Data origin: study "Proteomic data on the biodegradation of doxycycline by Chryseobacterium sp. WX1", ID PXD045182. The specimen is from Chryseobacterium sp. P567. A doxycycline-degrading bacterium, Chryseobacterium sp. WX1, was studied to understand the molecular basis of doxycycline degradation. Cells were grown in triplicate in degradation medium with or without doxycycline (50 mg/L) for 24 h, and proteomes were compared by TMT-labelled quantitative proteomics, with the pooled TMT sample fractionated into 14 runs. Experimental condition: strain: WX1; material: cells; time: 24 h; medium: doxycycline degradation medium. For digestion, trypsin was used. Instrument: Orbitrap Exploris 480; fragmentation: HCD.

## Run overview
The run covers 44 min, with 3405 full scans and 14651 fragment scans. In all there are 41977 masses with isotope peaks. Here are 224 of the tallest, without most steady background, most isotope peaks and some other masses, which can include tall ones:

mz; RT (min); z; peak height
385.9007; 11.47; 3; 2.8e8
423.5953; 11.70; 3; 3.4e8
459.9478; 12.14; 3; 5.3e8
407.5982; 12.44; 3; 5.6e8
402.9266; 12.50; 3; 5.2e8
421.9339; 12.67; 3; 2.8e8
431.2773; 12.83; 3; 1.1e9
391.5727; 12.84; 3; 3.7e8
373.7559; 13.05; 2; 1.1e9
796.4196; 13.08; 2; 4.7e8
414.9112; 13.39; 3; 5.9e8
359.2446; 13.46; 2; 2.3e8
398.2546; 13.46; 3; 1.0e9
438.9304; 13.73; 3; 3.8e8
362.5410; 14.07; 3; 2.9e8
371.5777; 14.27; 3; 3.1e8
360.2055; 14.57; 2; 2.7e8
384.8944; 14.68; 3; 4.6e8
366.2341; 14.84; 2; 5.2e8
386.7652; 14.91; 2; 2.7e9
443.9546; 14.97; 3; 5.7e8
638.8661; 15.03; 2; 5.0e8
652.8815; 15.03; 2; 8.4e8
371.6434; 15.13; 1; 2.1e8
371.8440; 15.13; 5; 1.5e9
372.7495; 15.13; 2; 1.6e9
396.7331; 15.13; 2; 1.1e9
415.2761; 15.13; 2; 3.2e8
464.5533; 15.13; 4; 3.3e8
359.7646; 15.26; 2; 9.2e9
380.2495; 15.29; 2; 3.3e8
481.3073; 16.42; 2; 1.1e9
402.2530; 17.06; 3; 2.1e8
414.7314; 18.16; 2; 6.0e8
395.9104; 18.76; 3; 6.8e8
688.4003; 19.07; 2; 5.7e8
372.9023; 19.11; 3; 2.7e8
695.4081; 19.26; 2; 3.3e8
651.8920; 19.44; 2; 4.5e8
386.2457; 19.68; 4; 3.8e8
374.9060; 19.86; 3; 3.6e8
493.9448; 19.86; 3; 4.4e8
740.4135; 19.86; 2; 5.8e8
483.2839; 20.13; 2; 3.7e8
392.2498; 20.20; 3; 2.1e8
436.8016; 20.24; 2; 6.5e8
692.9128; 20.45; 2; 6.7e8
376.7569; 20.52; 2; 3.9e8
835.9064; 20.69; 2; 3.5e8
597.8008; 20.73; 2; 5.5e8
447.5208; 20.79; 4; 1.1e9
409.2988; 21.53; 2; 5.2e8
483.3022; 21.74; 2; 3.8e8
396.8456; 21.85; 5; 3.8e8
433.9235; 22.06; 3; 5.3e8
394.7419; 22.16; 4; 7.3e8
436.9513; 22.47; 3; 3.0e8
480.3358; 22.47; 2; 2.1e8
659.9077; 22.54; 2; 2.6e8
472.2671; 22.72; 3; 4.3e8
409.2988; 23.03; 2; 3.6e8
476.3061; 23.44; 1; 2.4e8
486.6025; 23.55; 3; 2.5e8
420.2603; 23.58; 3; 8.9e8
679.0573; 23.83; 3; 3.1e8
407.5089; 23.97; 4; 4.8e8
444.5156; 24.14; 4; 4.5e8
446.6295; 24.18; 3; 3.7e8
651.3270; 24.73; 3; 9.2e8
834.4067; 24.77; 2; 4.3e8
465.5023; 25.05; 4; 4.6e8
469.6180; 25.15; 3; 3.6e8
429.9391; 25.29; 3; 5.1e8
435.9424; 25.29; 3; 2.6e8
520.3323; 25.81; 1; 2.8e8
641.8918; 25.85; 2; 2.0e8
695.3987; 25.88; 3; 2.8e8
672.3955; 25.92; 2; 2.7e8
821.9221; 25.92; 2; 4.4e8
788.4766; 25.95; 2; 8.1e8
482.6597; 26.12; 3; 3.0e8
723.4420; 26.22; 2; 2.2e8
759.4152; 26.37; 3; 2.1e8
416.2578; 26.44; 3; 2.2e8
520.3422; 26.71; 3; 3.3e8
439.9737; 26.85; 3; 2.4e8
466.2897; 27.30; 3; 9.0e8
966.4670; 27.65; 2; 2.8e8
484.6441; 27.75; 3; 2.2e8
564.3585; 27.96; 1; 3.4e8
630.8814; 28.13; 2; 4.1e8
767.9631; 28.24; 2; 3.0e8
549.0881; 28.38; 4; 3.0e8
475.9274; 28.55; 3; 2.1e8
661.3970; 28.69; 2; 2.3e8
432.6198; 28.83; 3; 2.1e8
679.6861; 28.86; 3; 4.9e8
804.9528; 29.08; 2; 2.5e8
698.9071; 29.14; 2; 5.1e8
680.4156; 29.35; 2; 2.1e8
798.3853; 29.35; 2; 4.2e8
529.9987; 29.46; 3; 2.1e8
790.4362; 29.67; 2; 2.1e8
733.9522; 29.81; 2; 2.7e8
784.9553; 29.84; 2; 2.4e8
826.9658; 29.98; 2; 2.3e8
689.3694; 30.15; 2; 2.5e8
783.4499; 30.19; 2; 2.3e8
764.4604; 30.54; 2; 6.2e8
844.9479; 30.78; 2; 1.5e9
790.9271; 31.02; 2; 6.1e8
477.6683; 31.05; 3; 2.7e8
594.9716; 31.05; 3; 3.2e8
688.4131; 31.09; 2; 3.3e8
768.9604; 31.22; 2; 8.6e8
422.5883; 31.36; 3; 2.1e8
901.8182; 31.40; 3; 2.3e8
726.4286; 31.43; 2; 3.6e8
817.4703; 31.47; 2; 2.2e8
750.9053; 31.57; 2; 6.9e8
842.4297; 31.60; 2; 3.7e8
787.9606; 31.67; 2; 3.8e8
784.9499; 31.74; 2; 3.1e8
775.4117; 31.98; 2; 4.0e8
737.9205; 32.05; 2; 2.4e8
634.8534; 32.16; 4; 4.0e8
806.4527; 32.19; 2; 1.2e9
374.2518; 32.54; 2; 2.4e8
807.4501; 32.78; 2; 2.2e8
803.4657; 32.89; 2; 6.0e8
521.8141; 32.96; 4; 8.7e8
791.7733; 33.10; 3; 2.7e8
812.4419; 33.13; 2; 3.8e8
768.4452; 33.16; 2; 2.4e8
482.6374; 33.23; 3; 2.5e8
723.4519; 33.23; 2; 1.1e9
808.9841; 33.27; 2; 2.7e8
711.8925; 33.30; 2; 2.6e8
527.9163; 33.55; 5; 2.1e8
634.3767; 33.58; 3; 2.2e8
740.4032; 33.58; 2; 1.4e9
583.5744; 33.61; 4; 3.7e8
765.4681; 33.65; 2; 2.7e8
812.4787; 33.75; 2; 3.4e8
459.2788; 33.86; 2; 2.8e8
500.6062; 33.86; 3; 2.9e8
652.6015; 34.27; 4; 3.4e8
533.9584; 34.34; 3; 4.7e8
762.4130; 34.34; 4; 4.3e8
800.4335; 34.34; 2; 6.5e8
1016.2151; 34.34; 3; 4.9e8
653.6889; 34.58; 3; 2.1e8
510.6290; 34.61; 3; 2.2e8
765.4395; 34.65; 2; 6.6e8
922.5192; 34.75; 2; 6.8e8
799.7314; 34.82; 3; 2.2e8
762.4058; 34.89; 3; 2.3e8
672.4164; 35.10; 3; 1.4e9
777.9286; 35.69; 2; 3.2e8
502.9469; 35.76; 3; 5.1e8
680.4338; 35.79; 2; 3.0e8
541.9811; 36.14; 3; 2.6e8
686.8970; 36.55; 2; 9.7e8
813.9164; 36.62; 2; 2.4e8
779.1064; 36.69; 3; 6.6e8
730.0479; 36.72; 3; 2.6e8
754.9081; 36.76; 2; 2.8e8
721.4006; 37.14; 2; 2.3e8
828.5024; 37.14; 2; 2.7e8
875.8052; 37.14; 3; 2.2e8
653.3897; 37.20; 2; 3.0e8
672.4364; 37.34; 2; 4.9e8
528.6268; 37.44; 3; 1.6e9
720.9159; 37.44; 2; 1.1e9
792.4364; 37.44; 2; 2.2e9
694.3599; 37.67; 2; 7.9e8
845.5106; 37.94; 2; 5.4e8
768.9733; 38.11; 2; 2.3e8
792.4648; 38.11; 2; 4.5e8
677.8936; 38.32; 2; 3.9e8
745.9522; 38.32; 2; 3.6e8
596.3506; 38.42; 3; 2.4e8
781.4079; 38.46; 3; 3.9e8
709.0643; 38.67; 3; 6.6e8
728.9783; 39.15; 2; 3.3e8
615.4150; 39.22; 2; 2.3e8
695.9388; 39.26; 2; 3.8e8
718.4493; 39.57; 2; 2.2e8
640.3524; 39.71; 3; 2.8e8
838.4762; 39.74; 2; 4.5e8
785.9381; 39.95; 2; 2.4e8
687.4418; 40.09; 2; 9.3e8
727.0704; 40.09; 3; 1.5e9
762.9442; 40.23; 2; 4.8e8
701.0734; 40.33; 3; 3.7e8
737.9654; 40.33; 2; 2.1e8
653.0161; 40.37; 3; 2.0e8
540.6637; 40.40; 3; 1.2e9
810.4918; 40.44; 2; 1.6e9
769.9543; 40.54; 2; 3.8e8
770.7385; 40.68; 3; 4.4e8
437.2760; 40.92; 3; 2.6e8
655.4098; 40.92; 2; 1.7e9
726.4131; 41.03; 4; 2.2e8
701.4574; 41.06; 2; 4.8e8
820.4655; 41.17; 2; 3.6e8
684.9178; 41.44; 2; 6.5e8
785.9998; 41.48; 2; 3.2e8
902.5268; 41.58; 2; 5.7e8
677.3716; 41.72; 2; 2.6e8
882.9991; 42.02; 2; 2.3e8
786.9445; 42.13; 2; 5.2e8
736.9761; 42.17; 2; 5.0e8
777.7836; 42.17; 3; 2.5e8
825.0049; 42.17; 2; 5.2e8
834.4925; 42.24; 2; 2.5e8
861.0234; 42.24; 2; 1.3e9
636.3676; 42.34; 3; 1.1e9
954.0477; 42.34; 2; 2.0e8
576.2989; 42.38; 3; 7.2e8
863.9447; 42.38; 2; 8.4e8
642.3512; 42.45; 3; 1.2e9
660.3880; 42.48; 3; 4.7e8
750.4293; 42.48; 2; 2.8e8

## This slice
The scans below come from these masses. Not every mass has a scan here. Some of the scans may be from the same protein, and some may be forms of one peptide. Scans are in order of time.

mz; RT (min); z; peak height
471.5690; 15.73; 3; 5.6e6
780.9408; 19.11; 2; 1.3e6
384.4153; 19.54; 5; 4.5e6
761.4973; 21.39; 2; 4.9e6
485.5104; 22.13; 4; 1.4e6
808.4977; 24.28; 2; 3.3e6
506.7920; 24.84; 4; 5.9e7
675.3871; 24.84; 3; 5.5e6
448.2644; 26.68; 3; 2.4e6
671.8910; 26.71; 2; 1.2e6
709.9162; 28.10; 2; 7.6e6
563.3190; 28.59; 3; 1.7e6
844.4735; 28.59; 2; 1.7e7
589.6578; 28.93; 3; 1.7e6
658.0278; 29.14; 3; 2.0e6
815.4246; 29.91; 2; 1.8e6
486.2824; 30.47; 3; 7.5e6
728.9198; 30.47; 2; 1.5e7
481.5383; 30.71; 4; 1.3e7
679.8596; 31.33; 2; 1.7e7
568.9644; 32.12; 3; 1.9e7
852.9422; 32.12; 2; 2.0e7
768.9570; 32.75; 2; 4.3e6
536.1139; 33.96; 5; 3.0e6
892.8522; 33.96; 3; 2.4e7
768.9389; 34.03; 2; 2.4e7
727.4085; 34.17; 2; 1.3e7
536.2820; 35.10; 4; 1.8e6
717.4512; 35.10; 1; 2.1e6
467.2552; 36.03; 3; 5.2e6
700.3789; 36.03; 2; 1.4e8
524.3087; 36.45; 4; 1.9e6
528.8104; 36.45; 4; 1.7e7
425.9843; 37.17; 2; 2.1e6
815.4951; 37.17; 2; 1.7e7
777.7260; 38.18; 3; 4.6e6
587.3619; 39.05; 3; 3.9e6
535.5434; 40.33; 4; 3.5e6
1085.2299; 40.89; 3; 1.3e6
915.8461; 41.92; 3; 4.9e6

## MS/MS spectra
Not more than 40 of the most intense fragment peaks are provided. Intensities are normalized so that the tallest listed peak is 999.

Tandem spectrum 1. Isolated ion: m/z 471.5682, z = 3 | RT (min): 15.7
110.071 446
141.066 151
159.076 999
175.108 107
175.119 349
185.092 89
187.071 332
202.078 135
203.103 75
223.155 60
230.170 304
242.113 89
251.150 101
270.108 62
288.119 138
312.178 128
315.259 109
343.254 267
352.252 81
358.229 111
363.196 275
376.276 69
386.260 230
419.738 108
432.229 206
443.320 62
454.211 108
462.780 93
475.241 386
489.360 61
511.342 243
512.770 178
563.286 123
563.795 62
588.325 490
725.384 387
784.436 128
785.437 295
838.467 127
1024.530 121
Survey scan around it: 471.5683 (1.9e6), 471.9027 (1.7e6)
Peak labels:
- 159.08: a2
- 588.33: y4
- 110.07: imm(H)
- 725.38: y5
- 475.24: y3
- 175.12: y1
- 187.07: b2
- 363.20: y5^2
- 512.77: y8^2
- 288.12: b3
- 312.18: y2
- 838.47: y6
- 1024.53: y8
- 419.74: y6^2
- 175.11: int(TT-CO)
- 251.15: int(LH)
- 185.09: int(TT-H2O)
- 203.10: int(TT)
- 270.11: b3-H2O
- 223.16: int(LH-CO)
Assignment: DATTGELHLYHR (0.99)
Protein: Large ribosomal subunit protein bL32 (rpmF, A0A0N1KR88, Chryseobacterium indologenes)

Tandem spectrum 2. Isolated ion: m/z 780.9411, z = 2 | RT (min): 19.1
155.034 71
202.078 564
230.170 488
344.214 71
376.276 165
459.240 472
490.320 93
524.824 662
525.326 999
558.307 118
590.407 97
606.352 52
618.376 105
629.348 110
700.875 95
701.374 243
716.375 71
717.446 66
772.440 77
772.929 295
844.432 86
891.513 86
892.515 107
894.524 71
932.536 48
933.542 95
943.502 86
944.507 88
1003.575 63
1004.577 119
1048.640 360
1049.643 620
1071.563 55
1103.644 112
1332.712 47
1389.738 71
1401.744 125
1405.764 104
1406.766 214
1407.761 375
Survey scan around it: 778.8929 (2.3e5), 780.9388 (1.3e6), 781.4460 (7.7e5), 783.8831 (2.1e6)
Peak labels:
- 230.17: cleaved tag
- 459.24: b2
- 376.28: y1
- 558.31: b3
- 629.35: b4
- 618.38: y3
- 490.32: y2
- 944.51: b7 M+1
- 943.50: b7
- 844.43: b6
- 344.21: b1
- 716.38: b5
- 717.45: y4
- 1003.58: y7
- 1071.56: b8
- 932.54: y6
Assignment: (tmt)-NDVASQVQNK(tmt) (0.99)
Protein: YtxH domain-containing protein (EG352_04570, A0A1Z3W0W3, Chryseobacterium indologenes)

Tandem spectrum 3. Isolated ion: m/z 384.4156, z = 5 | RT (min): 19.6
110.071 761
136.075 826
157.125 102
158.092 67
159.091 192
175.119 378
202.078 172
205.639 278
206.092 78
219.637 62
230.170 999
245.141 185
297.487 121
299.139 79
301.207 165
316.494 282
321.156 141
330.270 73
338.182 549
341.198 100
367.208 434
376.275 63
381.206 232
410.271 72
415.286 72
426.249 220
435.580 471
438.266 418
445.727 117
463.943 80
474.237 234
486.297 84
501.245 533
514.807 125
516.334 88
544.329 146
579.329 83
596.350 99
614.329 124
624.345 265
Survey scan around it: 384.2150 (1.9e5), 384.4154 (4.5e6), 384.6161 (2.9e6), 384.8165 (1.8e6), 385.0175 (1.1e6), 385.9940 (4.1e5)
Peak labels:
- 230.17: cleaved tag
- 136.08: imm(Y)
- 110.07: imm(H)
- 338.18: y2
- 501.25: y3
- 435.58: b7^3
- 438.27: b2
- 175.12: y1
- 316.49: b6^3
- 624.35: b3
- 474.24: b6^2
- 381.21: b4^2
- 159.09: imm(W)
- 301.21: b1
- 544.33: int(EGK(tmt))
- 321.16: y2-NH3
- 514.81: y6^2
- 614.33: y4
- 297.49: b5^3
- 445.73: b5^2
- 596.35: a3
- 486.30: y5^2
- 579.33: y7^2
- 410.27: a2
- 415.29: int(GK(tmt))
- 158.09: y1-NH3
- 219.64: b2^2
Assignment: (tmt)-AHWHEGK(tmt)LYYR (0.99)
Protein: Large ribosomal subunit protein bL32 (rpmF, A0A0N1KR88, Chryseobacterium indologenes)

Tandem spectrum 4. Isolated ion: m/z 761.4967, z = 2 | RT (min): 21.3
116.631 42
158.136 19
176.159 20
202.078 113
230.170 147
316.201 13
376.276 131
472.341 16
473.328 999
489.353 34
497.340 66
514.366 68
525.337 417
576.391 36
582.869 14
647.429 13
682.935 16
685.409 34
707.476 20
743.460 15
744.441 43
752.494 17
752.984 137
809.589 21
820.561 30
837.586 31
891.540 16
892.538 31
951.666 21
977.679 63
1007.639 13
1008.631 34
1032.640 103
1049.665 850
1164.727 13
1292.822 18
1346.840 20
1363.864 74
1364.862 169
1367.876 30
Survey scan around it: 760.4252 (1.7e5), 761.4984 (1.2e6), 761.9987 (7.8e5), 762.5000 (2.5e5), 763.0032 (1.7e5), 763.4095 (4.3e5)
Peak labels:
- 473.33: y2
- 1049.67: b7
- 525.34: b7^2
- 230.17: cleaved tag
- 752.98: precursor-NH3^2
- 376.28: y1
- 1032.64: b7-NH3
- 514.37: b2
- 497.34: b2-NH3
- 685.41: y4
- 1008.63: y7
- 837.59: b5
- 820.56: b5-NH3
- 809.59: a5
- 707.48: b4-NH3
- 752.49: precursor-H2O^2
- 582.87: y8^2
- 1164.73: y8
Assignment: (tmt)-KRPLLPDPK(tmt) (0.70)
Protein: Small ribosomal subunit protein uS7 (rpsG, A0A1Z3W7D7, Chryseobacterium indologenes), if the peptide is right

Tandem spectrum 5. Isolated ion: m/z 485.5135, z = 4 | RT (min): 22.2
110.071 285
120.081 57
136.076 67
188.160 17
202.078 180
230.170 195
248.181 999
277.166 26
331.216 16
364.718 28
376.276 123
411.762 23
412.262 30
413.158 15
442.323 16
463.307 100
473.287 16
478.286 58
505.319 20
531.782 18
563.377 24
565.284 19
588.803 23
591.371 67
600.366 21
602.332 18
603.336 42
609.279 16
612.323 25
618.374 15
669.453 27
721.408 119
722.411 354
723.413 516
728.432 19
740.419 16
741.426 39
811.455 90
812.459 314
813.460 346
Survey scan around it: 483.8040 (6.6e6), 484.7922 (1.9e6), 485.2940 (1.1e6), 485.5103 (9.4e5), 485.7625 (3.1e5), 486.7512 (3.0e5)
Peak labels:
- 110.07: imm(H)
- 230.17: cleaved tag
- 376.28: y1
- 463.31: y2
- 136.08: imm(Y)
- 591.37: b3
- 478.29: b2
- 120.08: imm(F)
- 364.72: b4^2
- 563.38: a3
- 588.80: b8^2
- 600.37: y3
- 728.43: b4
- 531.78: b7^2
- 331.22: b1
Assignment: (tmt)-TFIHYNGNYHSK(tmt) (0.90)
Protein: Iron-regulated protein (EU348_08915, A0A411DLT8, Chryseobacterium indologenes)

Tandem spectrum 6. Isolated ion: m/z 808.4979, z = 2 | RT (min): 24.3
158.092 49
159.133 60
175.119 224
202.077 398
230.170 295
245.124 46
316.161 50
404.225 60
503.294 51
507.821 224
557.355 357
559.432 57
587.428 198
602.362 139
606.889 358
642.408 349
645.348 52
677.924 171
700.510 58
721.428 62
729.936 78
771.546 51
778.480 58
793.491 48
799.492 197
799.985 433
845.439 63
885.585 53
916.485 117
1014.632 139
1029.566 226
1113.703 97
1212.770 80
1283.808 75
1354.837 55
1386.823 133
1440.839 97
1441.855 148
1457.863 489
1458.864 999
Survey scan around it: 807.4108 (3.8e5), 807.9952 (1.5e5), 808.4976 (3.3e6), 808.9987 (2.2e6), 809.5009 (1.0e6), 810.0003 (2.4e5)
Peak labels:
- 799.99: precursor-NH3^2
- 606.89: b7^2
- 557.36: b6^2
- 642.41: b8^2
- 230.17: cleaved tag
- 1029.57: y10
- 175.12: y1
- 507.82: b5^2
- 587.43: b1
- 799.49: precursor-H2O^2
- 677.92: b9^2
- 602.36: y6
- 1014.63: b5
- 916.49: y9
- 1113.70: b6
- 1212.77: b7
- 1283.81: b8
- 845.44: y8
- 404.23: y4
- 700.51: b2
- 559.43: a1
- 1354.84: b9
- 885.59: b4
- 503.29: y5
- 771.55: b3
- 316.16: y3-NH3
- 158.09: y1-NH3
- 245.12: y2-NH3
Assignment: (tmt)-K(tmt)LANEVVAASR (0.99)
Protein: Small ribosomal subunit protein uS7 (rpsG, A0A1Z3W7D7, Chryseobacterium indologenes)

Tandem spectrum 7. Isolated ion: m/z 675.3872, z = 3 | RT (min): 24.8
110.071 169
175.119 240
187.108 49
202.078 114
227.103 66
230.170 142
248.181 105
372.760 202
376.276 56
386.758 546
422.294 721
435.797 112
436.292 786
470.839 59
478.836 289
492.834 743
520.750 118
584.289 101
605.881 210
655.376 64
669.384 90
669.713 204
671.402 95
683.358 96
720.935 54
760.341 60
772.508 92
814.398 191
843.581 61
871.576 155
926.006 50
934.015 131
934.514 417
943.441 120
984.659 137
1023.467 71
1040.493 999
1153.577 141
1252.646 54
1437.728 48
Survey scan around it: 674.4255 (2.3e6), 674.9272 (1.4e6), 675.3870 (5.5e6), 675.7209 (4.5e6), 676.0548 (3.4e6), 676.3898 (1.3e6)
Peak labels:
- 1040.49: y9
- 436.29: b4^2
- 492.83: b5^2
- 386.76: b3^2
- 175.12: y1
- 605.88: b7^2
- 669.71: precursor-NH3^3
- 814.40: y7
- 110.07: imm(H)
- 871.58: b4
- 230.17: cleaved tag
- 1153.58: y10
- 984.66: b5
- 943.44: y8
- 520.75: y9^2
- 584.29: y5
- 683.36: y6
- 671.40: b8^2
- 772.51: b3
- 669.38: precursor-H2O^3
- 1023.47: y9-NH3
- 227.10: int(PE)
- 843.58: a4
- 1252.65: y11
- 720.94: b9^2
- 1437.73: y13
Assignment: (tmt)-K(tmt)GQVLPEMVNTGHR (0.99)
Protein: Cupin (EU348_09015, A0A411DLV4, Chryseobacterium indologenes)

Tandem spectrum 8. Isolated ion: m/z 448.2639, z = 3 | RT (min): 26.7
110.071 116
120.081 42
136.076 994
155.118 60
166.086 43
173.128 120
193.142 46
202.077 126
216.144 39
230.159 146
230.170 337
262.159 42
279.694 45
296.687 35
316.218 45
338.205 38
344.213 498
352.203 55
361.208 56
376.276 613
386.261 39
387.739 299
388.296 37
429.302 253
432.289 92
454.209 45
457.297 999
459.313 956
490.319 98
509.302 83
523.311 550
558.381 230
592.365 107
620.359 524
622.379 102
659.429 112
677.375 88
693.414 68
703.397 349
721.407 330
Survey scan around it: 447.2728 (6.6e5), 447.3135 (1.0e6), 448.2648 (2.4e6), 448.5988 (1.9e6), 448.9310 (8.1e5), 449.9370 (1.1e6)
Peak labels:
- 457.30: b2
- 136.08: imm(Y)
- 459.31: y2-CH4SO
- 376.28: y1
- 523.31: y2
- 620.36: b3
- 344.21: b1
- 703.40: b4-H2O
- 230.17: cleaved tag
- 721.41: b4
- 429.30: a2
- 558.38: y3-CH4SO
- 230.16: y2-CH4SO^2
- 659.43: y4-CH4SO
- 592.37: a3
- 622.38: y3
- 693.41: a4
- 316.22: a1
- 262.16: y2^2
Assignment: (tmt)-NLYTVM(ox)K(tmt) (0.99)
Protein: SCO family protein (EU348_12605, A0A411DU77, Chryseobacterium indologenes)

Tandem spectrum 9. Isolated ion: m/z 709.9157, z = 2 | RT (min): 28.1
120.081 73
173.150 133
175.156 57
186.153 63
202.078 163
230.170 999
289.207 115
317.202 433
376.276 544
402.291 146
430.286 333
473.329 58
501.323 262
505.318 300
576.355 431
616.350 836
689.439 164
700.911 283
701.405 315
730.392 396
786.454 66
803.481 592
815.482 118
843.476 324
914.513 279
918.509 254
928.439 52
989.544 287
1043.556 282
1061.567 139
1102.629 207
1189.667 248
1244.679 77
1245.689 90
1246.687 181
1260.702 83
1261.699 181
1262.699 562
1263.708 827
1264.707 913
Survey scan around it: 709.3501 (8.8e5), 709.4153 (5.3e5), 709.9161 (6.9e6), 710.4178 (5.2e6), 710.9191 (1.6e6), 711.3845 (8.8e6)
Peak labels:
- 230.17: cleaved tag
- 616.35: b4
- 803.48: y5
- 376.28: y1
- 317.20: b1
- 576.36: y3
- 730.39: b5
- 430.29: b2
- 843.48: b6
- 701.41: precursor-NH3^2
- 505.32: y2
- 989.54: y7
- 700.91: precursor-H2O^2
- 1043.56: b8
- 914.51: b7
- 501.32: b3
- 918.51: y6
- 1102.63: y8
- 689.44: y4
- 402.29: a2
- 815.48: a6
- 289.21: a1
- 786.45: y5-NH3
- 473.33: a3
Assignment: (tmt)-SLADNLAEK(tmt) (0.99)
Protein: SDR family oxidoreductase (EU348_09790, A0A411DM69, Chryseobacterium indologenes)

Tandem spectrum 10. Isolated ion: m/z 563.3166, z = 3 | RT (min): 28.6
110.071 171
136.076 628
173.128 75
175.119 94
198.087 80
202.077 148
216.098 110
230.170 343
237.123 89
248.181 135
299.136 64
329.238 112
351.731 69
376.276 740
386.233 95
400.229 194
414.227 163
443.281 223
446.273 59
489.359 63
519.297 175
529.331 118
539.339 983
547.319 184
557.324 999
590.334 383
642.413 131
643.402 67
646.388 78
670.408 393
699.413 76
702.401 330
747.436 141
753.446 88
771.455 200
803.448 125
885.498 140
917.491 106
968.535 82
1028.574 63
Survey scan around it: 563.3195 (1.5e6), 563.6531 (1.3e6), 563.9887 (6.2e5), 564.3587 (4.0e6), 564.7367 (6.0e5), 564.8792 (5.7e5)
Peak labels:
- 557.32: b3
- 539.34: y2
- 376.28: y1
- 136.08: imm(Y)
- 670.41: b4
- 230.17: cleaved tag
- 702.40: y3
- 443.28: b2
- 771.46: b5
- 885.50: b6
- 642.41: a4
- 803.45: y4
- 529.33: a3
- 329.24: b1
- 216.10: int(TN)
- 917.49: y5
- 753.45: b5-H2O
- 968.54: b7-H2O
- 198.09: int(TN-H2O)
Assignment: (tmt)-VNNLTNTYYK(tmt) (0.99)
Protein: TonB-dependent receptor (EU348_04490, A0A411DJE1, Chryseobacterium indologenes)

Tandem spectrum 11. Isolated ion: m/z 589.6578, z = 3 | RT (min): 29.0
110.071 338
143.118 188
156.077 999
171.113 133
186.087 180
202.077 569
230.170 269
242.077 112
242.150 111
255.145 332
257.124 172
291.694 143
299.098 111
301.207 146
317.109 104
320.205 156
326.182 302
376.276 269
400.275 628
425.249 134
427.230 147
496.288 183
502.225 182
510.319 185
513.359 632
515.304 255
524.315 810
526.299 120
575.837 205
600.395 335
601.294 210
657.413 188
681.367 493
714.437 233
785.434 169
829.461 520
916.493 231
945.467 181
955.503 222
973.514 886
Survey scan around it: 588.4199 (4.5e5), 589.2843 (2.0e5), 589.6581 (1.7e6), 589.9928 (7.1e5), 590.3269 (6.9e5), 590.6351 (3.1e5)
Peak labels:
- 156.08: y1
- 973.51: b9
- 513.36: b3
- 400.28: b2
- 829.46: b7
- 681.37: y7
- 110.07: imm(H)
- 600.40: b4
- 255.15: y2
- 326.18: y3
- 230.17: cleaved tag
- 714.44: b6
- 916.49: b8
- 955.50: b9-H2O
- 657.41: b5
- 143.12: int(GI-CO)
- 496.29: y5
- 186.09: int(GQ)
- 257.12: int(GQA)
- 301.21: b1
- 425.25: y4
- 171.11: int(GI)
- 242.15: int(AVA)
- 317.11: int(SGGD)
Assignment: (tmt)-AVISGGDSGIGQAVAVH (0.99)
Protein: SDR family oxidoreductase (EU348_09790, A0A411DM69, Chryseobacterium indologenes)

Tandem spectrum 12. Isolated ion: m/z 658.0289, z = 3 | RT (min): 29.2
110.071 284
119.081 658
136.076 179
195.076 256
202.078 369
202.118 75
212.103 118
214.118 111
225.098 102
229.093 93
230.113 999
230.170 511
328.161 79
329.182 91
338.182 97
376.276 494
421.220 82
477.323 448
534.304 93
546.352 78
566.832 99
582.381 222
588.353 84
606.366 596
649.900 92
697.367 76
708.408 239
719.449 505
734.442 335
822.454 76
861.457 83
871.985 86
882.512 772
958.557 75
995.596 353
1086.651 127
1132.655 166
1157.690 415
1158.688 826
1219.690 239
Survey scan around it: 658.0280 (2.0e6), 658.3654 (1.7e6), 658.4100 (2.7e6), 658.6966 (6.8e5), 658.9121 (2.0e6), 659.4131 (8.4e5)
Peak labels:
- 230.11: b2
- 882.51: y5
- 606.37: y3
- 230.17: cleaved tag
- 719.45: y4
- 376.28: y1
- 477.32: y2
- 995.60: y6
- 110.07: imm(H)
- 708.41: y10^2
- 1219.69: y8
- 136.08: imm(Y)
- 1132.66: y7
- 212.10: b2-H2O
- 214.12: int(VN)
- 225.10: int(SH)
- 566.83: y7^2
- 338.18: int(SHL)
- 534.30: int(PVSHL)
- 229.09: int(NN)
- 329.18: b3
- 871.99: y13^2
- 588.35: y3-H2O
- 421.22: int(PVSH)
- 328.16: int(VNN)
- 697.37: int(PVSHLY)
- 822.45: y12^2
- 202.12: a2
Assignment: TQVNNPVSHLYIETK(tmt) (0.99)
Protein: Bifunctional NAD pyrophosphatase/5'-nucleotidase (EG352_19585, A0AAD1DWF5, Chryseobacterium indologenes)

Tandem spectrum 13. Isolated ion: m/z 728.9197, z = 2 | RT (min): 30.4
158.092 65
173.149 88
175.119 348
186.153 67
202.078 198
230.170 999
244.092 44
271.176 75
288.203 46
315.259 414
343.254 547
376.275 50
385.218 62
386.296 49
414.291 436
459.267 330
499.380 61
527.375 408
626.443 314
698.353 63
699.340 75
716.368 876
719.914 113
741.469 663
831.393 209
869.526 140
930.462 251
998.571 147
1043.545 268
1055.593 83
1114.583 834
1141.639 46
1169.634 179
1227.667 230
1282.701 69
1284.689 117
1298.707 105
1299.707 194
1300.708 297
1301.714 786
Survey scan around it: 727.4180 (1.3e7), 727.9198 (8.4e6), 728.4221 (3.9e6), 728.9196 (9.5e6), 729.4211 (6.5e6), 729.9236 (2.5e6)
Peak labels:
- 230.17: cleaved tag
- 716.37: y6
- 1114.58: y10
- 741.47: b5
- 343.25: b1
- 414.29: b2
- 315.26: a1
- 527.38: b3
- 175.12: y1
- 459.27: y4
- 626.44: b4
- 1043.55: y9
- 930.46: y8
- 831.39: y7
- 1169.63: b9
- 998.57: b7
- 869.53: b6
- 719.91: precursor-H2O^2
- 1055.59: b8
- 271.18: y2-NH3
- 699.34: y6-NH3
- 158.09: y1-NH3
- 698.35: y6-H2O
- 385.22: y3-NH3
- 499.38: a3
- 386.30: a2
- 288.20: y2
- 1141.64: a9
- 244.09: int(DQ)
Assignment: (tmt)-IALVDQEGNIR (0.99)
Protein: SCO family protein (EU348_12605, A0A411DU77, Chryseobacterium indologenes)

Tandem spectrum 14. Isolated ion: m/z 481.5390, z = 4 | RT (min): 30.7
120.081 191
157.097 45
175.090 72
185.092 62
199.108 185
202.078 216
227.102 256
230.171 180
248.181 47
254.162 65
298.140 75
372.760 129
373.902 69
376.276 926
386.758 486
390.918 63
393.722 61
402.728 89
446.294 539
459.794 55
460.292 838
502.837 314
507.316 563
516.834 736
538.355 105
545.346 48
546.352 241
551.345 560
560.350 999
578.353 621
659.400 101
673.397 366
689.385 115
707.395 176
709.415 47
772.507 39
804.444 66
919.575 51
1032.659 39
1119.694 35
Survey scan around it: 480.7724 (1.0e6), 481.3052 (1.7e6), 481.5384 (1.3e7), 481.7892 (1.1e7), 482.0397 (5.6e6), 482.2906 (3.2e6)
Peak labels:
- 560.35: b6^2
- 376.28: y1
- 460.29: b4^2
- 516.83: b5^2
- 578.35: y3
- 507.32: y2
- 551.35: b6-H2O^2
- 386.76: b3^2
- 673.40: b8^2
- 227.10: int(PE)
- 120.08: imm(F)
- 199.11: int(PE-CO)
- 230.17: cleaved tag
- 707.40: y4
- 689.39: y4-H2O
- 402.73: y5^2
- 298.14: int(PEA)
- 804.44: y5
- 254.16: y2^2
- 185.09: int(SP)
- 393.72: y5-H2O^2
- 919.58: b4
- 157.10: int(SP-CO)
- 772.51: b3
- 1032.66: b5
- 1119.69: b6
Assignment: (tmt)-K(tmt)GQFLSPEAMK(tmt) (0.99)
Protein: 3-deoxy-8-phosphooctulonate synthase (EG352_03935, A0AAD0YUP7, Chryseobacterium indologenes)

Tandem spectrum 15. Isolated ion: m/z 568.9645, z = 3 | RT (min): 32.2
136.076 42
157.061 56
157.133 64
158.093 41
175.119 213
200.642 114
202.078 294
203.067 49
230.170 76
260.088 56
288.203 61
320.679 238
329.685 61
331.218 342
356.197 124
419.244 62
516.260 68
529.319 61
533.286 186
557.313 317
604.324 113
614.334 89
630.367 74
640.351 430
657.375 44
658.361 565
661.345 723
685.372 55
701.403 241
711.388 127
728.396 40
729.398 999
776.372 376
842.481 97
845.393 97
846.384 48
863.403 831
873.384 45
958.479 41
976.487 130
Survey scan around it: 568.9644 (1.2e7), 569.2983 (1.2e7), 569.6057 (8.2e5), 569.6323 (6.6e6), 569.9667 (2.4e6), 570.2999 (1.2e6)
Peak labels:
- 729.40: b5
- 863.40: y8
- 661.35: y6
- 658.36: b4
- 640.35: b4-H2O
- 776.37: y7
- 331.22: b1
- 557.31: b3
- 701.40: a5
- 175.12: y1
- 533.29: y4
- 976.49: y9
- 711.39: b5-H2O
- 604.32: y5
- 842.48: b6
- 845.39: y8-H2O
- 230.17: cleaved tag
- 630.37: a4
- 516.26: y4-NH3
- 419.24: y3
- 529.32: a3
- 288.20: y2
- 260.09: int(SDG)
- 203.07: int(SD)
- 846.38: y8-NH3
- 158.09: y1-NH3
- 958.48: y9-H2O
Assignment: (tmt)-TPETALSDGANMLR (0.99)
Protein: 3-deoxy-8-phosphooctulonate synthase (EG352_03935, A0AAD0YUP7, Chryseobacterium indologenes)

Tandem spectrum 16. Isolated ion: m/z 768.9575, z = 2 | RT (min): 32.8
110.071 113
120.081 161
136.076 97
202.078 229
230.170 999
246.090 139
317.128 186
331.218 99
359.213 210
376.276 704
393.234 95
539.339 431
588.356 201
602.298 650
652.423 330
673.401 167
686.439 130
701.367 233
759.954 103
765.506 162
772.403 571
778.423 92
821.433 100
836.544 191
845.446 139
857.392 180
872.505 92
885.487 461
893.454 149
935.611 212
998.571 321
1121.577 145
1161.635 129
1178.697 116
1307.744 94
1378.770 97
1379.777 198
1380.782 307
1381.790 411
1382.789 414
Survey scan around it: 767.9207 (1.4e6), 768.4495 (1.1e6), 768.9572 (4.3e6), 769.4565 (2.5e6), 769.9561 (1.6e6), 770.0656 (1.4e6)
Peak labels:
- 230.17: cleaved tag
- 376.28: y1
- 602.30: b4
- 772.40: b6
- 885.49: b7
- 539.34: y2
- 652.42: y3
- 998.57: b8
- 701.37: b5
- 935.61: y6
- 359.21: b1
- 836.54: y5
- 765.51: y4
- 1161.64: b9
- 1178.70: y9
- 759.95: precursor-H2O^2
- 331.22: a1
- 136.08: imm(Y)
Assignment: (tmt)-EGADVAIIYK(tmt) (0.99)
Protein: SDR family oxidoreductase (EU348_09790, A0A411DM69, Chryseobacterium indologenes)

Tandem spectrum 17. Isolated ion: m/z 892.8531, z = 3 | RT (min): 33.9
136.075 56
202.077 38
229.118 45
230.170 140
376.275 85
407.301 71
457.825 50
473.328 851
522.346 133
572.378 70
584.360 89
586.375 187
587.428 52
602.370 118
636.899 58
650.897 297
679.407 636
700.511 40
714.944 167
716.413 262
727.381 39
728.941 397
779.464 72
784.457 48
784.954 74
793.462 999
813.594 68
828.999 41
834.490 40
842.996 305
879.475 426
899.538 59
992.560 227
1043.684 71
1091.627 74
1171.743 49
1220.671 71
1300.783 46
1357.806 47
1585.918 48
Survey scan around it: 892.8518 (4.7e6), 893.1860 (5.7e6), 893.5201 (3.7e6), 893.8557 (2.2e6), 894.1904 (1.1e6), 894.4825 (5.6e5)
Peak labels:
- 793.46: b10^2
- 473.33: y2
- 679.41: b8^2
- 879.48: y5
- 728.94: b9^2
- 843.00: b11^2
- 650.90: b7^2
- 716.41: y4
- 992.56: y6
- 586.38: b6^2
- 230.17: cleaved tag
- 522.35: b5^2
- 602.37: y3
- 584.36: y3-H2O
- 376.28: y1
- 1091.63: y7
- 784.95: b10-NH3^2
- 1220.67: y8
- 1043.68: b5
- 407.30: b3^2
- 813.59: b3
- 899.54: b12^2
- 136.08: imm(Y)
- 587.43: b1
- 457.83: b4^2
- 1171.74: b6
- 1585.92: b10
- 784.46: b10-H2O^2
- 1357.81: b8
- 1300.78: b7
- 229.12: int(VE)
- 834.49: b11-NH3^2
- 700.51: b2
Assignment: (tmt)-K(tmt)LITEQEGVEVIYNEPK(tmt) (0.99)
Protein: Uncharacterized protein (EU348_13520, A0A411DU85, Chryseobacterium indologenes)

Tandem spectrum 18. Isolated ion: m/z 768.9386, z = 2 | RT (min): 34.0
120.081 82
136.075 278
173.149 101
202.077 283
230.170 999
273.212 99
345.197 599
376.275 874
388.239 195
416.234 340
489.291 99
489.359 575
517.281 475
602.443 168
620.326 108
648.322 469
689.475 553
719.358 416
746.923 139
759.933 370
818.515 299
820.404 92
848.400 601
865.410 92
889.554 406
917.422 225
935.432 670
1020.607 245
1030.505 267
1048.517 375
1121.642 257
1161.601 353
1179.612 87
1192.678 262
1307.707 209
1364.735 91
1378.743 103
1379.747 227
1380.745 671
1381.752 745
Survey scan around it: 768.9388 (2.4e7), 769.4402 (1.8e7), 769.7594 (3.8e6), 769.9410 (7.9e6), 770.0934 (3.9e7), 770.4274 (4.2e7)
Peak labels:
- 230.17: cleaved tag
- 376.28: y1
- 935.43: b7
- 848.40: b6
- 345.20: b1
- 489.36: y2
- 689.48: y4
- 517.28: b3
- 648.32: b4
- 719.36: b5
- 889.55: y6
- 1048.52: b8
- 759.93: precursor-H2O^2
- 1161.60: b9
- 416.23: b2
- 818.52: y5
- 1030.51: b8-H2O
- 1192.68: y9
- 1121.64: y8
- 917.42: b7-H2O
- 388.24: a2
- 602.44: y3
- 620.33: a4
- 489.29: a3
- 820.40: a6
Assignment: (tmt)-DATMAESILK(tmt) (0.99)
Protein: Iron-regulated protein (EU348_08915, A0A411DLT8, Chryseobacterium indologenes)

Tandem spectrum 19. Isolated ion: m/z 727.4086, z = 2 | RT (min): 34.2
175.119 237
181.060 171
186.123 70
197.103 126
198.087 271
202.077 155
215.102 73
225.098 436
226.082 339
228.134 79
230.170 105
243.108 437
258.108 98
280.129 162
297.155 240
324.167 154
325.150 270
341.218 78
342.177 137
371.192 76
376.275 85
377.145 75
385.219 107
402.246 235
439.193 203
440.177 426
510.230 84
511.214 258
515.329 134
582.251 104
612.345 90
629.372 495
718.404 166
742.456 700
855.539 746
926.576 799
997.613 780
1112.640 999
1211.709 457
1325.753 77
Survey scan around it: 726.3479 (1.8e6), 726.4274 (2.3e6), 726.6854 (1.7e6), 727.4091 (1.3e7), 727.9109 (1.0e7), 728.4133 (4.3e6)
Peak labels:
- 1112.64: y11
- 926.58: y9
- 997.61: y10
- 855.54: y8
- 742.46: y7
- 629.37: y6
- 1211.71: y12
- 243.11: b2
- 225.10: b2-H2O
- 440.18: b4-NH3
- 226.08: b2-NH3
- 325.15: b3-NH3
- 511.21: b5-NH3
- 175.12: y1
- 402.25: y4
- 439.19: b4-H2O
- 718.40: precursor-H2O^2
- 324.17: b3-H2O
- 342.18: b3
- 515.33: y5
- 385.22: y4-NH3
- 582.25: b6-NH3
- 258.11: int(DAA)
- 612.35: y6-NH3
- 510.23: b5-H2O
- 228.13: int(IN)
- 341.22: int(LIN)
- 1325.75: y13
- 371.19: int(DAAL)
- 215.10: int(VD)
Assignment: QNVDAALINIGGIR (0.99)
Protein: Bifunctional NAD pyrophosphatase/5'-nucleotidase (EG352_19585, A0AAD1DWF5, Chryseobacterium indologenes)

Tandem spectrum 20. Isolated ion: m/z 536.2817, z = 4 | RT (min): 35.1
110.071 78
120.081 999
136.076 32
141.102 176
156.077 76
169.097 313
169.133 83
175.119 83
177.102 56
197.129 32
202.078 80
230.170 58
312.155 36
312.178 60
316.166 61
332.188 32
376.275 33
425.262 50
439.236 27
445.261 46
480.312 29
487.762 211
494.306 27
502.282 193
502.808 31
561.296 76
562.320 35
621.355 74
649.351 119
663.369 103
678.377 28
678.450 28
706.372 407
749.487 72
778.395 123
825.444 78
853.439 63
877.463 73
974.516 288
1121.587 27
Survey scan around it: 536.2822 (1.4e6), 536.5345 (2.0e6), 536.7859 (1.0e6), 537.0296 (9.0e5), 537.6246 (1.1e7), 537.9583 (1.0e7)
Peak labels:
- 120.08: imm(F)
- 706.37: b5
- 169.10: int(PA)
- 974.52: y8
- 487.76: y8^2
- 502.28: b3
- 141.10: int(PA-CO)
- 778.40: y6
- 649.35: b4
- 663.37: y5
- 175.12: y1
- 169.13: int(PV-CO)
- 110.07: imm(H)
- 825.44: a6
- 561.30: y9^2
- 621.36: a4
- 877.46: y7
- 853.44: b6
- 316.17: int(FPA)
- 312.18: y2
- 230.17: cleaved tag
- 425.26: y3
- 445.26: b2
- 312.16: int(PVD)
- 562.32: y4
- 197.13: int(PV)
- 332.19: y5^2
- 678.38: a5
- 1121.59: y9
- 439.24: y7^2
Assignment: (tmt)-SQGFGFPAFPVDTHIHR (0.99)
Protein: Endonuclease III (nth, A0A411DRX6, Chryseobacterium indologenes)

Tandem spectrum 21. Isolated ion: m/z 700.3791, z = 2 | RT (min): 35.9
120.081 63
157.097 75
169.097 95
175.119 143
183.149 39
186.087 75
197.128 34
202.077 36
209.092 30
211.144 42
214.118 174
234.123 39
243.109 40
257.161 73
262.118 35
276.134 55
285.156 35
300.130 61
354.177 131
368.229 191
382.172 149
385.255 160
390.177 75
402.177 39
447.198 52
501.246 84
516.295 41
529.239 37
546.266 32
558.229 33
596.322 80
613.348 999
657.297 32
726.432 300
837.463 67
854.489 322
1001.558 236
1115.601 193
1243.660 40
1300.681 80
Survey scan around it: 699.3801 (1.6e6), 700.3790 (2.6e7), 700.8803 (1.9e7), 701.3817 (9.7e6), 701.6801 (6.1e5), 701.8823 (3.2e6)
Peak labels:
- 613.35: y5
- 854.49: y7
- 726.43: y6
- 1001.56: y8
- 1115.60: y9
- 368.23: y3-NH3
- 214.12: b3
- 385.26: y3
- 382.17: b5-NH3
- 175.12: y1
- 596.32: y5-NH3
- 1300.68: y12
- 157.10: b2
- 390.18: int(NFQ)
- 186.09: int(AN)
- 257.16: a4
- 837.46: y7-NH3
- 120.08: imm(F)
- 300.13: int(GGAN)
- 276.13: int(FQ)
- 211.14: int(IP)
- 516.30: y4
- 243.11: int(GAN)
- 1243.66: y11
- 234.12: int(NF-CO)
- 183.15: int(IP-CO)
- 529.24: b6-NH3
- 262.12: int(NF)
- 285.16: b4
- 657.30: b7-NH3
- 546.27: b6
Assignment: VGGANFQIPMPIR (0.99)
Protein: Small ribosomal subunit protein uS7 (rpsG, A0A1Z3W7D7, Chryseobacterium indologenes)

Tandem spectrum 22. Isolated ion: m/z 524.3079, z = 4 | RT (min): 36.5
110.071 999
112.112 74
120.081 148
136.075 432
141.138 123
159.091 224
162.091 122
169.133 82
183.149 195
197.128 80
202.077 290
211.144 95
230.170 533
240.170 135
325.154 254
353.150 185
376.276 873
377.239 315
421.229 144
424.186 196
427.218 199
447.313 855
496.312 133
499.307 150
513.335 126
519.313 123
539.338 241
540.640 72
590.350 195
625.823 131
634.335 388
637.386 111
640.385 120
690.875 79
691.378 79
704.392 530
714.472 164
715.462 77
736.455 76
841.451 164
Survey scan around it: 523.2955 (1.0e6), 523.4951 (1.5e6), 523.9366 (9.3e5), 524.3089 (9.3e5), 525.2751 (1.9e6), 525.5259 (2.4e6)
Peak labels:
- 110.07: imm(H)
- 376.28: y1
- 447.31: y2
- 230.17: cleaved tag
- 704.39: b5
- 634.34: b10^2
- 377.24: b1
- 427.22: int(PLTD)
- 590.35: b4
- 183.15: int(PL-CO)
- 841.45: b6
- 714.47: y5
- 120.08: imm(F)
- 421.23: b6^2
- 625.82: b10-NH3^2
- 519.31: b3
- 211.14: int(PL)
- 169.13: int(T(-h2o)I-CO)
- 197.13: int(T(-h2o)I)
- 691.38: b11^2 M+1
- 690.88: b11^2
Assignment: (tmt)-FAAANHPLTDLAT(-h2o)IAK(tmt) (0.85)
Protein: DUF5689 domain-containing protein (EU348_17615, A0A411DR90, Chryseobacterium indologenes)

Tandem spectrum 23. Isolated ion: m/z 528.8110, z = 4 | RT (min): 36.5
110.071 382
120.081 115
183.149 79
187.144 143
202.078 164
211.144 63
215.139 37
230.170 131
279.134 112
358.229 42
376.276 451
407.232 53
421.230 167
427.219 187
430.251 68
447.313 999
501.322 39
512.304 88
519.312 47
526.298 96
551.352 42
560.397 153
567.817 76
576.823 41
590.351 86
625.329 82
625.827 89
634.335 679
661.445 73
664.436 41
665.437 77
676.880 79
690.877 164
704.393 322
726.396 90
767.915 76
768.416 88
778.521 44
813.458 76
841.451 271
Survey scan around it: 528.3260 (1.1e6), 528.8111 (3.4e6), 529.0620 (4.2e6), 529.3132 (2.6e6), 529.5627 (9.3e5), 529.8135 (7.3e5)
Compared with scan 22, the neutral mass is about 18.01 Da heavier. Recurring here: scan 22's b4, b5, b6, b6^2, b10^2, b11^2, y1 and y2.
Peak labels:
- 447.31: y2
- 634.34: b10^2
- 376.28: y1
- 110.07: imm(H)
- 704.39: b5
- 841.45: b6
- 427.22: int(PLTD)
- 421.23: b6^2
- 690.88: b11^2
- 560.40: y3
- 187.14: int(LT-CO)
- 230.17: cleaved tag
- 120.08: imm(F)
- 526.30: b8^2
- 726.40: b12^2
- 625.83: b10-NH3^2
- 768.42: b13-H2O^2 M+1
- 590.35: b4
- 625.33: b10-H2O^2
- 183.15: int(PL-CO)
- 767.92: b13-H2O^2
- 813.46: a6
- 567.82: b9-H2O^2
- 661.45: y4
- 211.14: int(PL)
- 519.31: b3
- 358.23: y5-NH3^2
- 576.82: b9^2
- 215.14: int(LT)
Assignment: (tmt)-FAAANHPLTDLATIAK(tmt) (0.99)
Protein: DUF5689 domain-containing protein (EU348_17615, A0A411DR90, Chryseobacterium indologenes)

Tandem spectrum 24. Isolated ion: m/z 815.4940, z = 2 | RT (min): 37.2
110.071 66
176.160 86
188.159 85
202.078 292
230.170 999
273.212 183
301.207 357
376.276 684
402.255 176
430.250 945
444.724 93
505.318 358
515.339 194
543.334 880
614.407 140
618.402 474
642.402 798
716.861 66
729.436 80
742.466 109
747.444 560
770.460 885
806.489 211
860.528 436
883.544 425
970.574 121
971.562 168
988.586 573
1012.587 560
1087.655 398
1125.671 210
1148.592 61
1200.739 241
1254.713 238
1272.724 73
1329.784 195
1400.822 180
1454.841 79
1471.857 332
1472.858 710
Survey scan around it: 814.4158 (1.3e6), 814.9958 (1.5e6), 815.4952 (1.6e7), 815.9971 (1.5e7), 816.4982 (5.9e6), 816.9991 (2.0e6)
Peak labels:
- 230.17: cleaved tag
- 430.25: b2
- 770.46: b5
- 543.33: b3
- 642.40: b4
- 376.28: y1
- 988.59: y6
- 747.44: y4
- 1012.59: b7
- 618.40: y3
- 860.53: y5
- 883.54: b6
- 1087.66: y7
- 505.32: y2
- 301.21: b1
- 1200.74: y8
- 1254.71: b9
- 806.49: precursor-H2O^2
- 1125.67: b8
- 1329.78: y9
- 515.34: a3
- 273.21: a1
- 402.26: a2
- 971.56: y6-NH3
- 614.41: a4
- 970.57: y6-H2O
- 742.47: a5
- 729.44: y4-H2O
Assignment: (tmt)-AELVQIELEK(tmt) (0.99)
Protein: Endonuclease III (nth, A0A411DRX6, Chryseobacterium indologenes)

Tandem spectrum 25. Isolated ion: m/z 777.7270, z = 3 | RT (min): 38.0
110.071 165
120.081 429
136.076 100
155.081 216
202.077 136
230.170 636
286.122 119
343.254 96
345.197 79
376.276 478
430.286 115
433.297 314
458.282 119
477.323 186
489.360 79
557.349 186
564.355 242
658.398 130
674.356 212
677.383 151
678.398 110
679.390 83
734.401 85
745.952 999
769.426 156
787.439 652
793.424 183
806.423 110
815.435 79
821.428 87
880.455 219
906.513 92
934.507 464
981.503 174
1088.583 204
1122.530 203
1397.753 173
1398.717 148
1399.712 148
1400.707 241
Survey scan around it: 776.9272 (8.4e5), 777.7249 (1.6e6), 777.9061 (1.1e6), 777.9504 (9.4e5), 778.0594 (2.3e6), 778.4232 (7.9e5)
Peak labels:
- 787.44: b5
- 230.17: cleaved tag
- 376.28: y1
- 934.51: b6
- 120.08: imm(F)
- 564.36: y3
- 880.46: y6
- 155.08: int(PG)
- 1088.58: b8
- 477.32: y2
- 557.35: b3
- 793.42: y5
- 981.50: y7
- 769.43: b5-H2O
- 658.40: b4
- 286.12: int(PGM)
- 458.28: b2
- 430.29: a2
- 678.40: y4
- 906.51: a6
- 345.20: b1
Assignment: (tmt)-DIVTEFPGMMTSN(deam)NSTK(tmt) (0.75); else (tmt)-DIVTEFPGMMTSNN(deam)STK(tmt) (0.25)
Too few site-determining ions to place the modification firmly.
Protein: Uncharacterized protein (EU348_21435, A0A411DTF6, Chryseobacterium indologenes)

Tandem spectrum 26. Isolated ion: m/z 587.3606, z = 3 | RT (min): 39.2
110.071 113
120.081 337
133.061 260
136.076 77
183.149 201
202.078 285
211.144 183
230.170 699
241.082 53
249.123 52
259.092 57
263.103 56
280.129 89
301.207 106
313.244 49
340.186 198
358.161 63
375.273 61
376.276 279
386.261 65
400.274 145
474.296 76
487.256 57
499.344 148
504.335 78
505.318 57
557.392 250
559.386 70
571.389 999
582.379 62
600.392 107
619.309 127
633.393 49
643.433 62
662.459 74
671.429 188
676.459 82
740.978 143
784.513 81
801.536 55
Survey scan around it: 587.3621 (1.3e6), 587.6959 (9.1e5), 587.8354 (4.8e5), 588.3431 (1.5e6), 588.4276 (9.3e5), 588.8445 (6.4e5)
Peak labels:
- 571.39: b7^2
- 230.17: cleaved tag
- 120.08: imm(F)
- 133.06: y1
- 183.15: int(PL-CO)
- 340.19: int(PLE)
- 671.43: b5
- 211.14: int(PL)
- 499.34: b3
- 400.27: b2
- 740.98: b10^2
- 619.31: y5
- 600.39: b4
- 301.21: b1
- 280.13: y2
- 676.46: b9^2
- 784.51: b6
- 582.38: b4-H2O
- 643.43: a5
- 487.26: int(PLEF)
- 263.10: y2-NH3
Assignment: (tmt)-AVVTAIK(tmt)PLEFN (0.99)
Protein: DUF5689 domain-containing protein (EU348_17615, A0A411DR90, Chryseobacterium indologenes)

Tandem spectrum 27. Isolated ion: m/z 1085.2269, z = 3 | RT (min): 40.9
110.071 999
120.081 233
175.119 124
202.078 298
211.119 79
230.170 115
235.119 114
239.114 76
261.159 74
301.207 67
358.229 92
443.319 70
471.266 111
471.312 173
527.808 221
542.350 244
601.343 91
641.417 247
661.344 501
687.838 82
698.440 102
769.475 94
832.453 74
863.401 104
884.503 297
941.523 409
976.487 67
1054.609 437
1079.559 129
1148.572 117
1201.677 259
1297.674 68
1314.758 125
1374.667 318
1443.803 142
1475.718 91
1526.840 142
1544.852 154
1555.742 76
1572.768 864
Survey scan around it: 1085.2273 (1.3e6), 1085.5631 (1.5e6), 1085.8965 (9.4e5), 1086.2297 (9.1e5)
Peak labels:
- 110.07: imm(H)
- 1572.77: y15
- 661.34: y6
- 1054.61: b10
- 941.52: b9
- 1374.67: y13
- 884.50: b8
- 1201.68: b11
- 641.42: b5
- 542.35: b4
- 120.08: imm(F)
- 471.31: b3
- 1544.85: b14
- 1443.80: b13
- 1526.84: b14-H2O
- 1079.56: precursor-NH3^3
- 1314.76: b12
- 175.12: y1
- 1148.57: y11
- 230.17: cleaved tag
- 235.12: int(HP)
- 863.40: y8
- 698.44: b6
- 769.48: b7
- 358.23: b2
- 1475.72: y14
- 687.84: y13^2
- 211.12: int(TH-CO)
- 239.11: int(TH)
- 1555.74: y15-NH3
- 832.45: b15-H2O^2
- 261.16: int(LF)
- 443.32: a3
- 301.21: b1
- 976.49: y9
Assignment: (tmt)-AGIAVGADGLFIETHPTPETALSDGANMLR (0.50); else (tmt)-AGIAVGADGIFIETHPTPETALSDGANMLR (0.50)
These differ only by I and L, which have the same mass.
Protein: 3-deoxy-8-phosphooctulonate synthase (EG352_03935, A0AAD0YUP7, Chryseobacterium indologenes)

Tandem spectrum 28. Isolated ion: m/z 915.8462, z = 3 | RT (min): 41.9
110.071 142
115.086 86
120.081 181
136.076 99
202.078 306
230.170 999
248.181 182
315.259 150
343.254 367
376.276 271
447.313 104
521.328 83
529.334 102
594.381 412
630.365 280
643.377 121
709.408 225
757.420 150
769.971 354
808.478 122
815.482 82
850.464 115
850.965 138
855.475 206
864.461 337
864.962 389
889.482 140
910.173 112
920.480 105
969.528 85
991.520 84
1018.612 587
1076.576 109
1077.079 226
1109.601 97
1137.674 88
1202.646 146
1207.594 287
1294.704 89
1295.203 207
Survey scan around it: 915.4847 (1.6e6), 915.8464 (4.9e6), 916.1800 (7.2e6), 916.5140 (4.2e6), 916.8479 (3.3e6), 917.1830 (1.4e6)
Peak labels:
- 230.17: cleaved tag
- 1018.61: y7
- 594.38: y3
- 864.96: b10^2 M+1
- 343.25: b1
- 769.97: y9^2
- 864.46: b10^2
- 1207.59: b8
- 376.28: y1
- 1077.08: b14^2 M+1
- 709.41: y4
- 120.08: imm(F)
- 315.26: a1
- 757.42: b4
- 808.48: y5
- 643.38: b3
- 910.17: precursor-NH3^3
- 1076.58: b14^2
- 920.48: b5
- 447.31: y2
- 529.33: b2
- 136.08: imm(Y)
- 969.53: b12^2
- 991.52: b6
- 521.33: int(YK(tmt))
Assignment: (tmt)-LWNNYATDYK(tmt)PLVDFAK(tmt) (0.99)
Protein: Iron-regulated protein (EU348_08915, A0A411DLT8, Chryseobacterium indologenes)

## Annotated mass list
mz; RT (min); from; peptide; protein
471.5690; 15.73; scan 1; DATTGELHLYHR; rpmF
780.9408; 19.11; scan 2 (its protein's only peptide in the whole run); (tmt)-NDVASQVQNK(tmt); YtxH domain-containing protein (A0A1Z3W0W3) (rests on one peptide)
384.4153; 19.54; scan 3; (tmt)-AHWHEGK(tmt)LYYR; rpmF
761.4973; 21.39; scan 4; (tmt)-KRPLLPDPK(tmt) (uncertain); rpsG, if the peptide is right
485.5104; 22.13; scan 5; (tmt)-TFIHYNGNYHSK(tmt); Iron-regulated protein (A0A411DLT8)
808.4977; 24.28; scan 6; (tmt)-K(tmt)LANEVVAASR; rpsG
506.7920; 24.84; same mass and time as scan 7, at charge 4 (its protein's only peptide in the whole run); (tmt)-K(tmt)GQVLPEMVNTGHR; Cupin (A0A411DLV4) (rests on one peptide)
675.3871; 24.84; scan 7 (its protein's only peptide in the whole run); (tmt)-K(tmt)GQVLPEMVNTGHR; Cupin (A0A411DLV4) (rests on one peptide)
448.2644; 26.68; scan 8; (tmt)-NLYTVM(ox)K(tmt); SCO family protein (A0A411DU77)
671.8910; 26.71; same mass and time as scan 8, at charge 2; (tmt)-NLYTVM(ox)K(tmt); SCO family protein (A0A411DU77)
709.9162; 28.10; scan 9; (tmt)-SLADNLAEK(tmt); SDR family oxidoreductase (A0A411DM69)
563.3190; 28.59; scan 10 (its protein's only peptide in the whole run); (tmt)-VNNLTNTYYK(tmt); TonB-dependent receptor (A0A411DJE1) (rests on one peptide)
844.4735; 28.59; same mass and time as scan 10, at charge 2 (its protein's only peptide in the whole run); (tmt)-VNNLTNTYYK(tmt); TonB-dependent receptor (A0A411DJE1) (rests on one peptide)
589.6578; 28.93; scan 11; (tmt)-AVISGGDSGIGQAVAVH; SDR family oxidoreductase (A0A411DM69)
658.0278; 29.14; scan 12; TQVNNPVSHLYIETK(tmt); Bifunctional NAD pyrophosphatase/5'-nucleotidase (A0AAD1DWF5)
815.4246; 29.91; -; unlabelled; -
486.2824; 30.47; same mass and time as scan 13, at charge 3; (tmt)-IALVDQEGNIR; SCO family protein (A0A411DU77)
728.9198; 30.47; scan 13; (tmt)-IALVDQEGNIR; SCO family protein (A0A411DU77)
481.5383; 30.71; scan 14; (tmt)-K(tmt)GQFLSPEAMK(tmt); 3-deoxy-8-phosphooctulonate synthase (A0AAD0YUP7)
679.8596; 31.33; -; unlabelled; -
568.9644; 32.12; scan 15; (tmt)-TPETALSDGANMLR; 3-deoxy-8-phosphooctulonate synthase (A0AAD0YUP7)
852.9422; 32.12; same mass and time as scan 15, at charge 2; (tmt)-TPETALSDGANMLR; 3-deoxy-8-phosphooctulonate synthase (A0AAD0YUP7)
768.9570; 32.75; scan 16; (tmt)-EGADVAIIYK(tmt); SDR family oxidoreductase (A0A411DM69)
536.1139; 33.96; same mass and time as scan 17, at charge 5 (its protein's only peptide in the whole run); (tmt)-K(tmt)LITEQEGVEVIYNEPK(tmt); Uncharacterized protein (A0A411DU85) (rests on one peptide)
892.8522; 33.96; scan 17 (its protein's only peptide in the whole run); (tmt)-K(tmt)LITEQEGVEVIYNEPK(tmt); Uncharacterized protein (A0A411DU85) (rests on one peptide)
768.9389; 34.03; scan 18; (tmt)-DATMAESILK(tmt); Iron-regulated protein (A0A411DLT8)
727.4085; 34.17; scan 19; QNVDAALINIGGIR; Bifunctional NAD pyrophosphatase/5'-nucleotidase (A0AAD1DWF5)
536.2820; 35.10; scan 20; (tmt)-SQGFGFPAFPVDTHIHR; nth
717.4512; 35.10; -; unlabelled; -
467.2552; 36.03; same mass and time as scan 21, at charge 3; VGGANFQIPMPIR; rpsG
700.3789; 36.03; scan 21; VGGANFQIPMPIR; rpsG
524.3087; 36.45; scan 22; (tmt)-FAAANHPLTDLAT(-h2o)IAK(tmt); DUF5689 domain-containing protein (A0A411DR90)
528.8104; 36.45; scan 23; (tmt)-FAAANHPLTDLATIAK(tmt); DUF5689 domain-containing protein (A0A411DR90)
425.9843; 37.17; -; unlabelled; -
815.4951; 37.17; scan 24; (tmt)-AELVQIELEK(tmt); nth
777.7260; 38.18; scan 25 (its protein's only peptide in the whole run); (tmt)-DIVTEFPGMMTSN(deam)NSTK(tmt) (site uncertain); Uncharacterized protein (A0A411DTF6) (rests on one peptide)
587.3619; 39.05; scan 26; (tmt)-AVVTAIK(tmt)PLEFN; DUF5689 domain-containing protein (A0A411DR90)
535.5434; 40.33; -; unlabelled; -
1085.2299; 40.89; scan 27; (tmt)-AGIAVGADGLFIETHPTPETALSDGANMLR (I or L uncertain); 3-deoxy-8-phosphooctulonate synthase (A0AAD0YUP7)
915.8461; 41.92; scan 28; (tmt)-LWNNYATDYK(tmt)PLVDFAK(tmt); Iron-regulated protein (A0A411DLT8)

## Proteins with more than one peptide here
- Scans 1 and 3: 2 peptides of Large ribosomal subunit protein bL32 (rpmF, A0A0N1KR88, Chryseobacterium indologenes). These scans cover residues 30-52 of its 67 residues.
- Scans 5, 18 and 28: 3 peptides of Iron-regulated protein (EU348_08915, A0A411DLT8, Chryseobacterium indologenes). These scans cover residues 113-129, 208-217 and 224-235 of its 290 residues.
- Scans 6 and 21: 2 peptides of Small ribosomal subunit protein uS7 (rpsG, A0A1Z3W7D7, Chryseobacterium indologenes). These scans cover residues 82-94 and 121-131 of its 158 residues. Scan 4 may belong here too.
- Scans 8 and 13: 2 peptides of SCO family protein (EU348_12605, A0A411DU77, Chryseobacterium indologenes). These scans cover residues 40-46 and 170-180 of its 228 residues.
- Scans 9, 11 and 16: 3 peptides of SDR family oxidoreductase (EU348_09790, A0A411DM69, Chryseobacterium indologenes). These scans cover residues 38-54, 58-67 and 197-205 of its 277 residues.
- Scans 12 and 19: 2 peptides of Bifunctional NAD pyrophosphatase/5'-nucleotidase (EG352_19585, A0AAD1DWF5, Chryseobacterium indologenes). These scans cover residues 104-117 and 160-174 of its 252 residues.
- Scans 14, 15 and 27: 3 peptides of 3-deoxy-8-phosphooctulonate synthase (EG352_03935, A0AAD0YUP7, Chryseobacterium indologenes). These scans cover residues 136-146 and 221-250 of its 269 residues.
- Scans 20 and 24: 2 peptides of Endonuclease III (nth, A0A411DRX6, Chryseobacterium indologenes). These scans cover residues 7-16 and 128-144 of its 206 residues.
- Scans 22, 23 and 26: 2 peptides of DUF5689 domain-containing protein (EU348_17615, A0A411DR90, Chryseobacterium indologenes). These scans cover residues 39-54 and 166-177 of its 468 residues.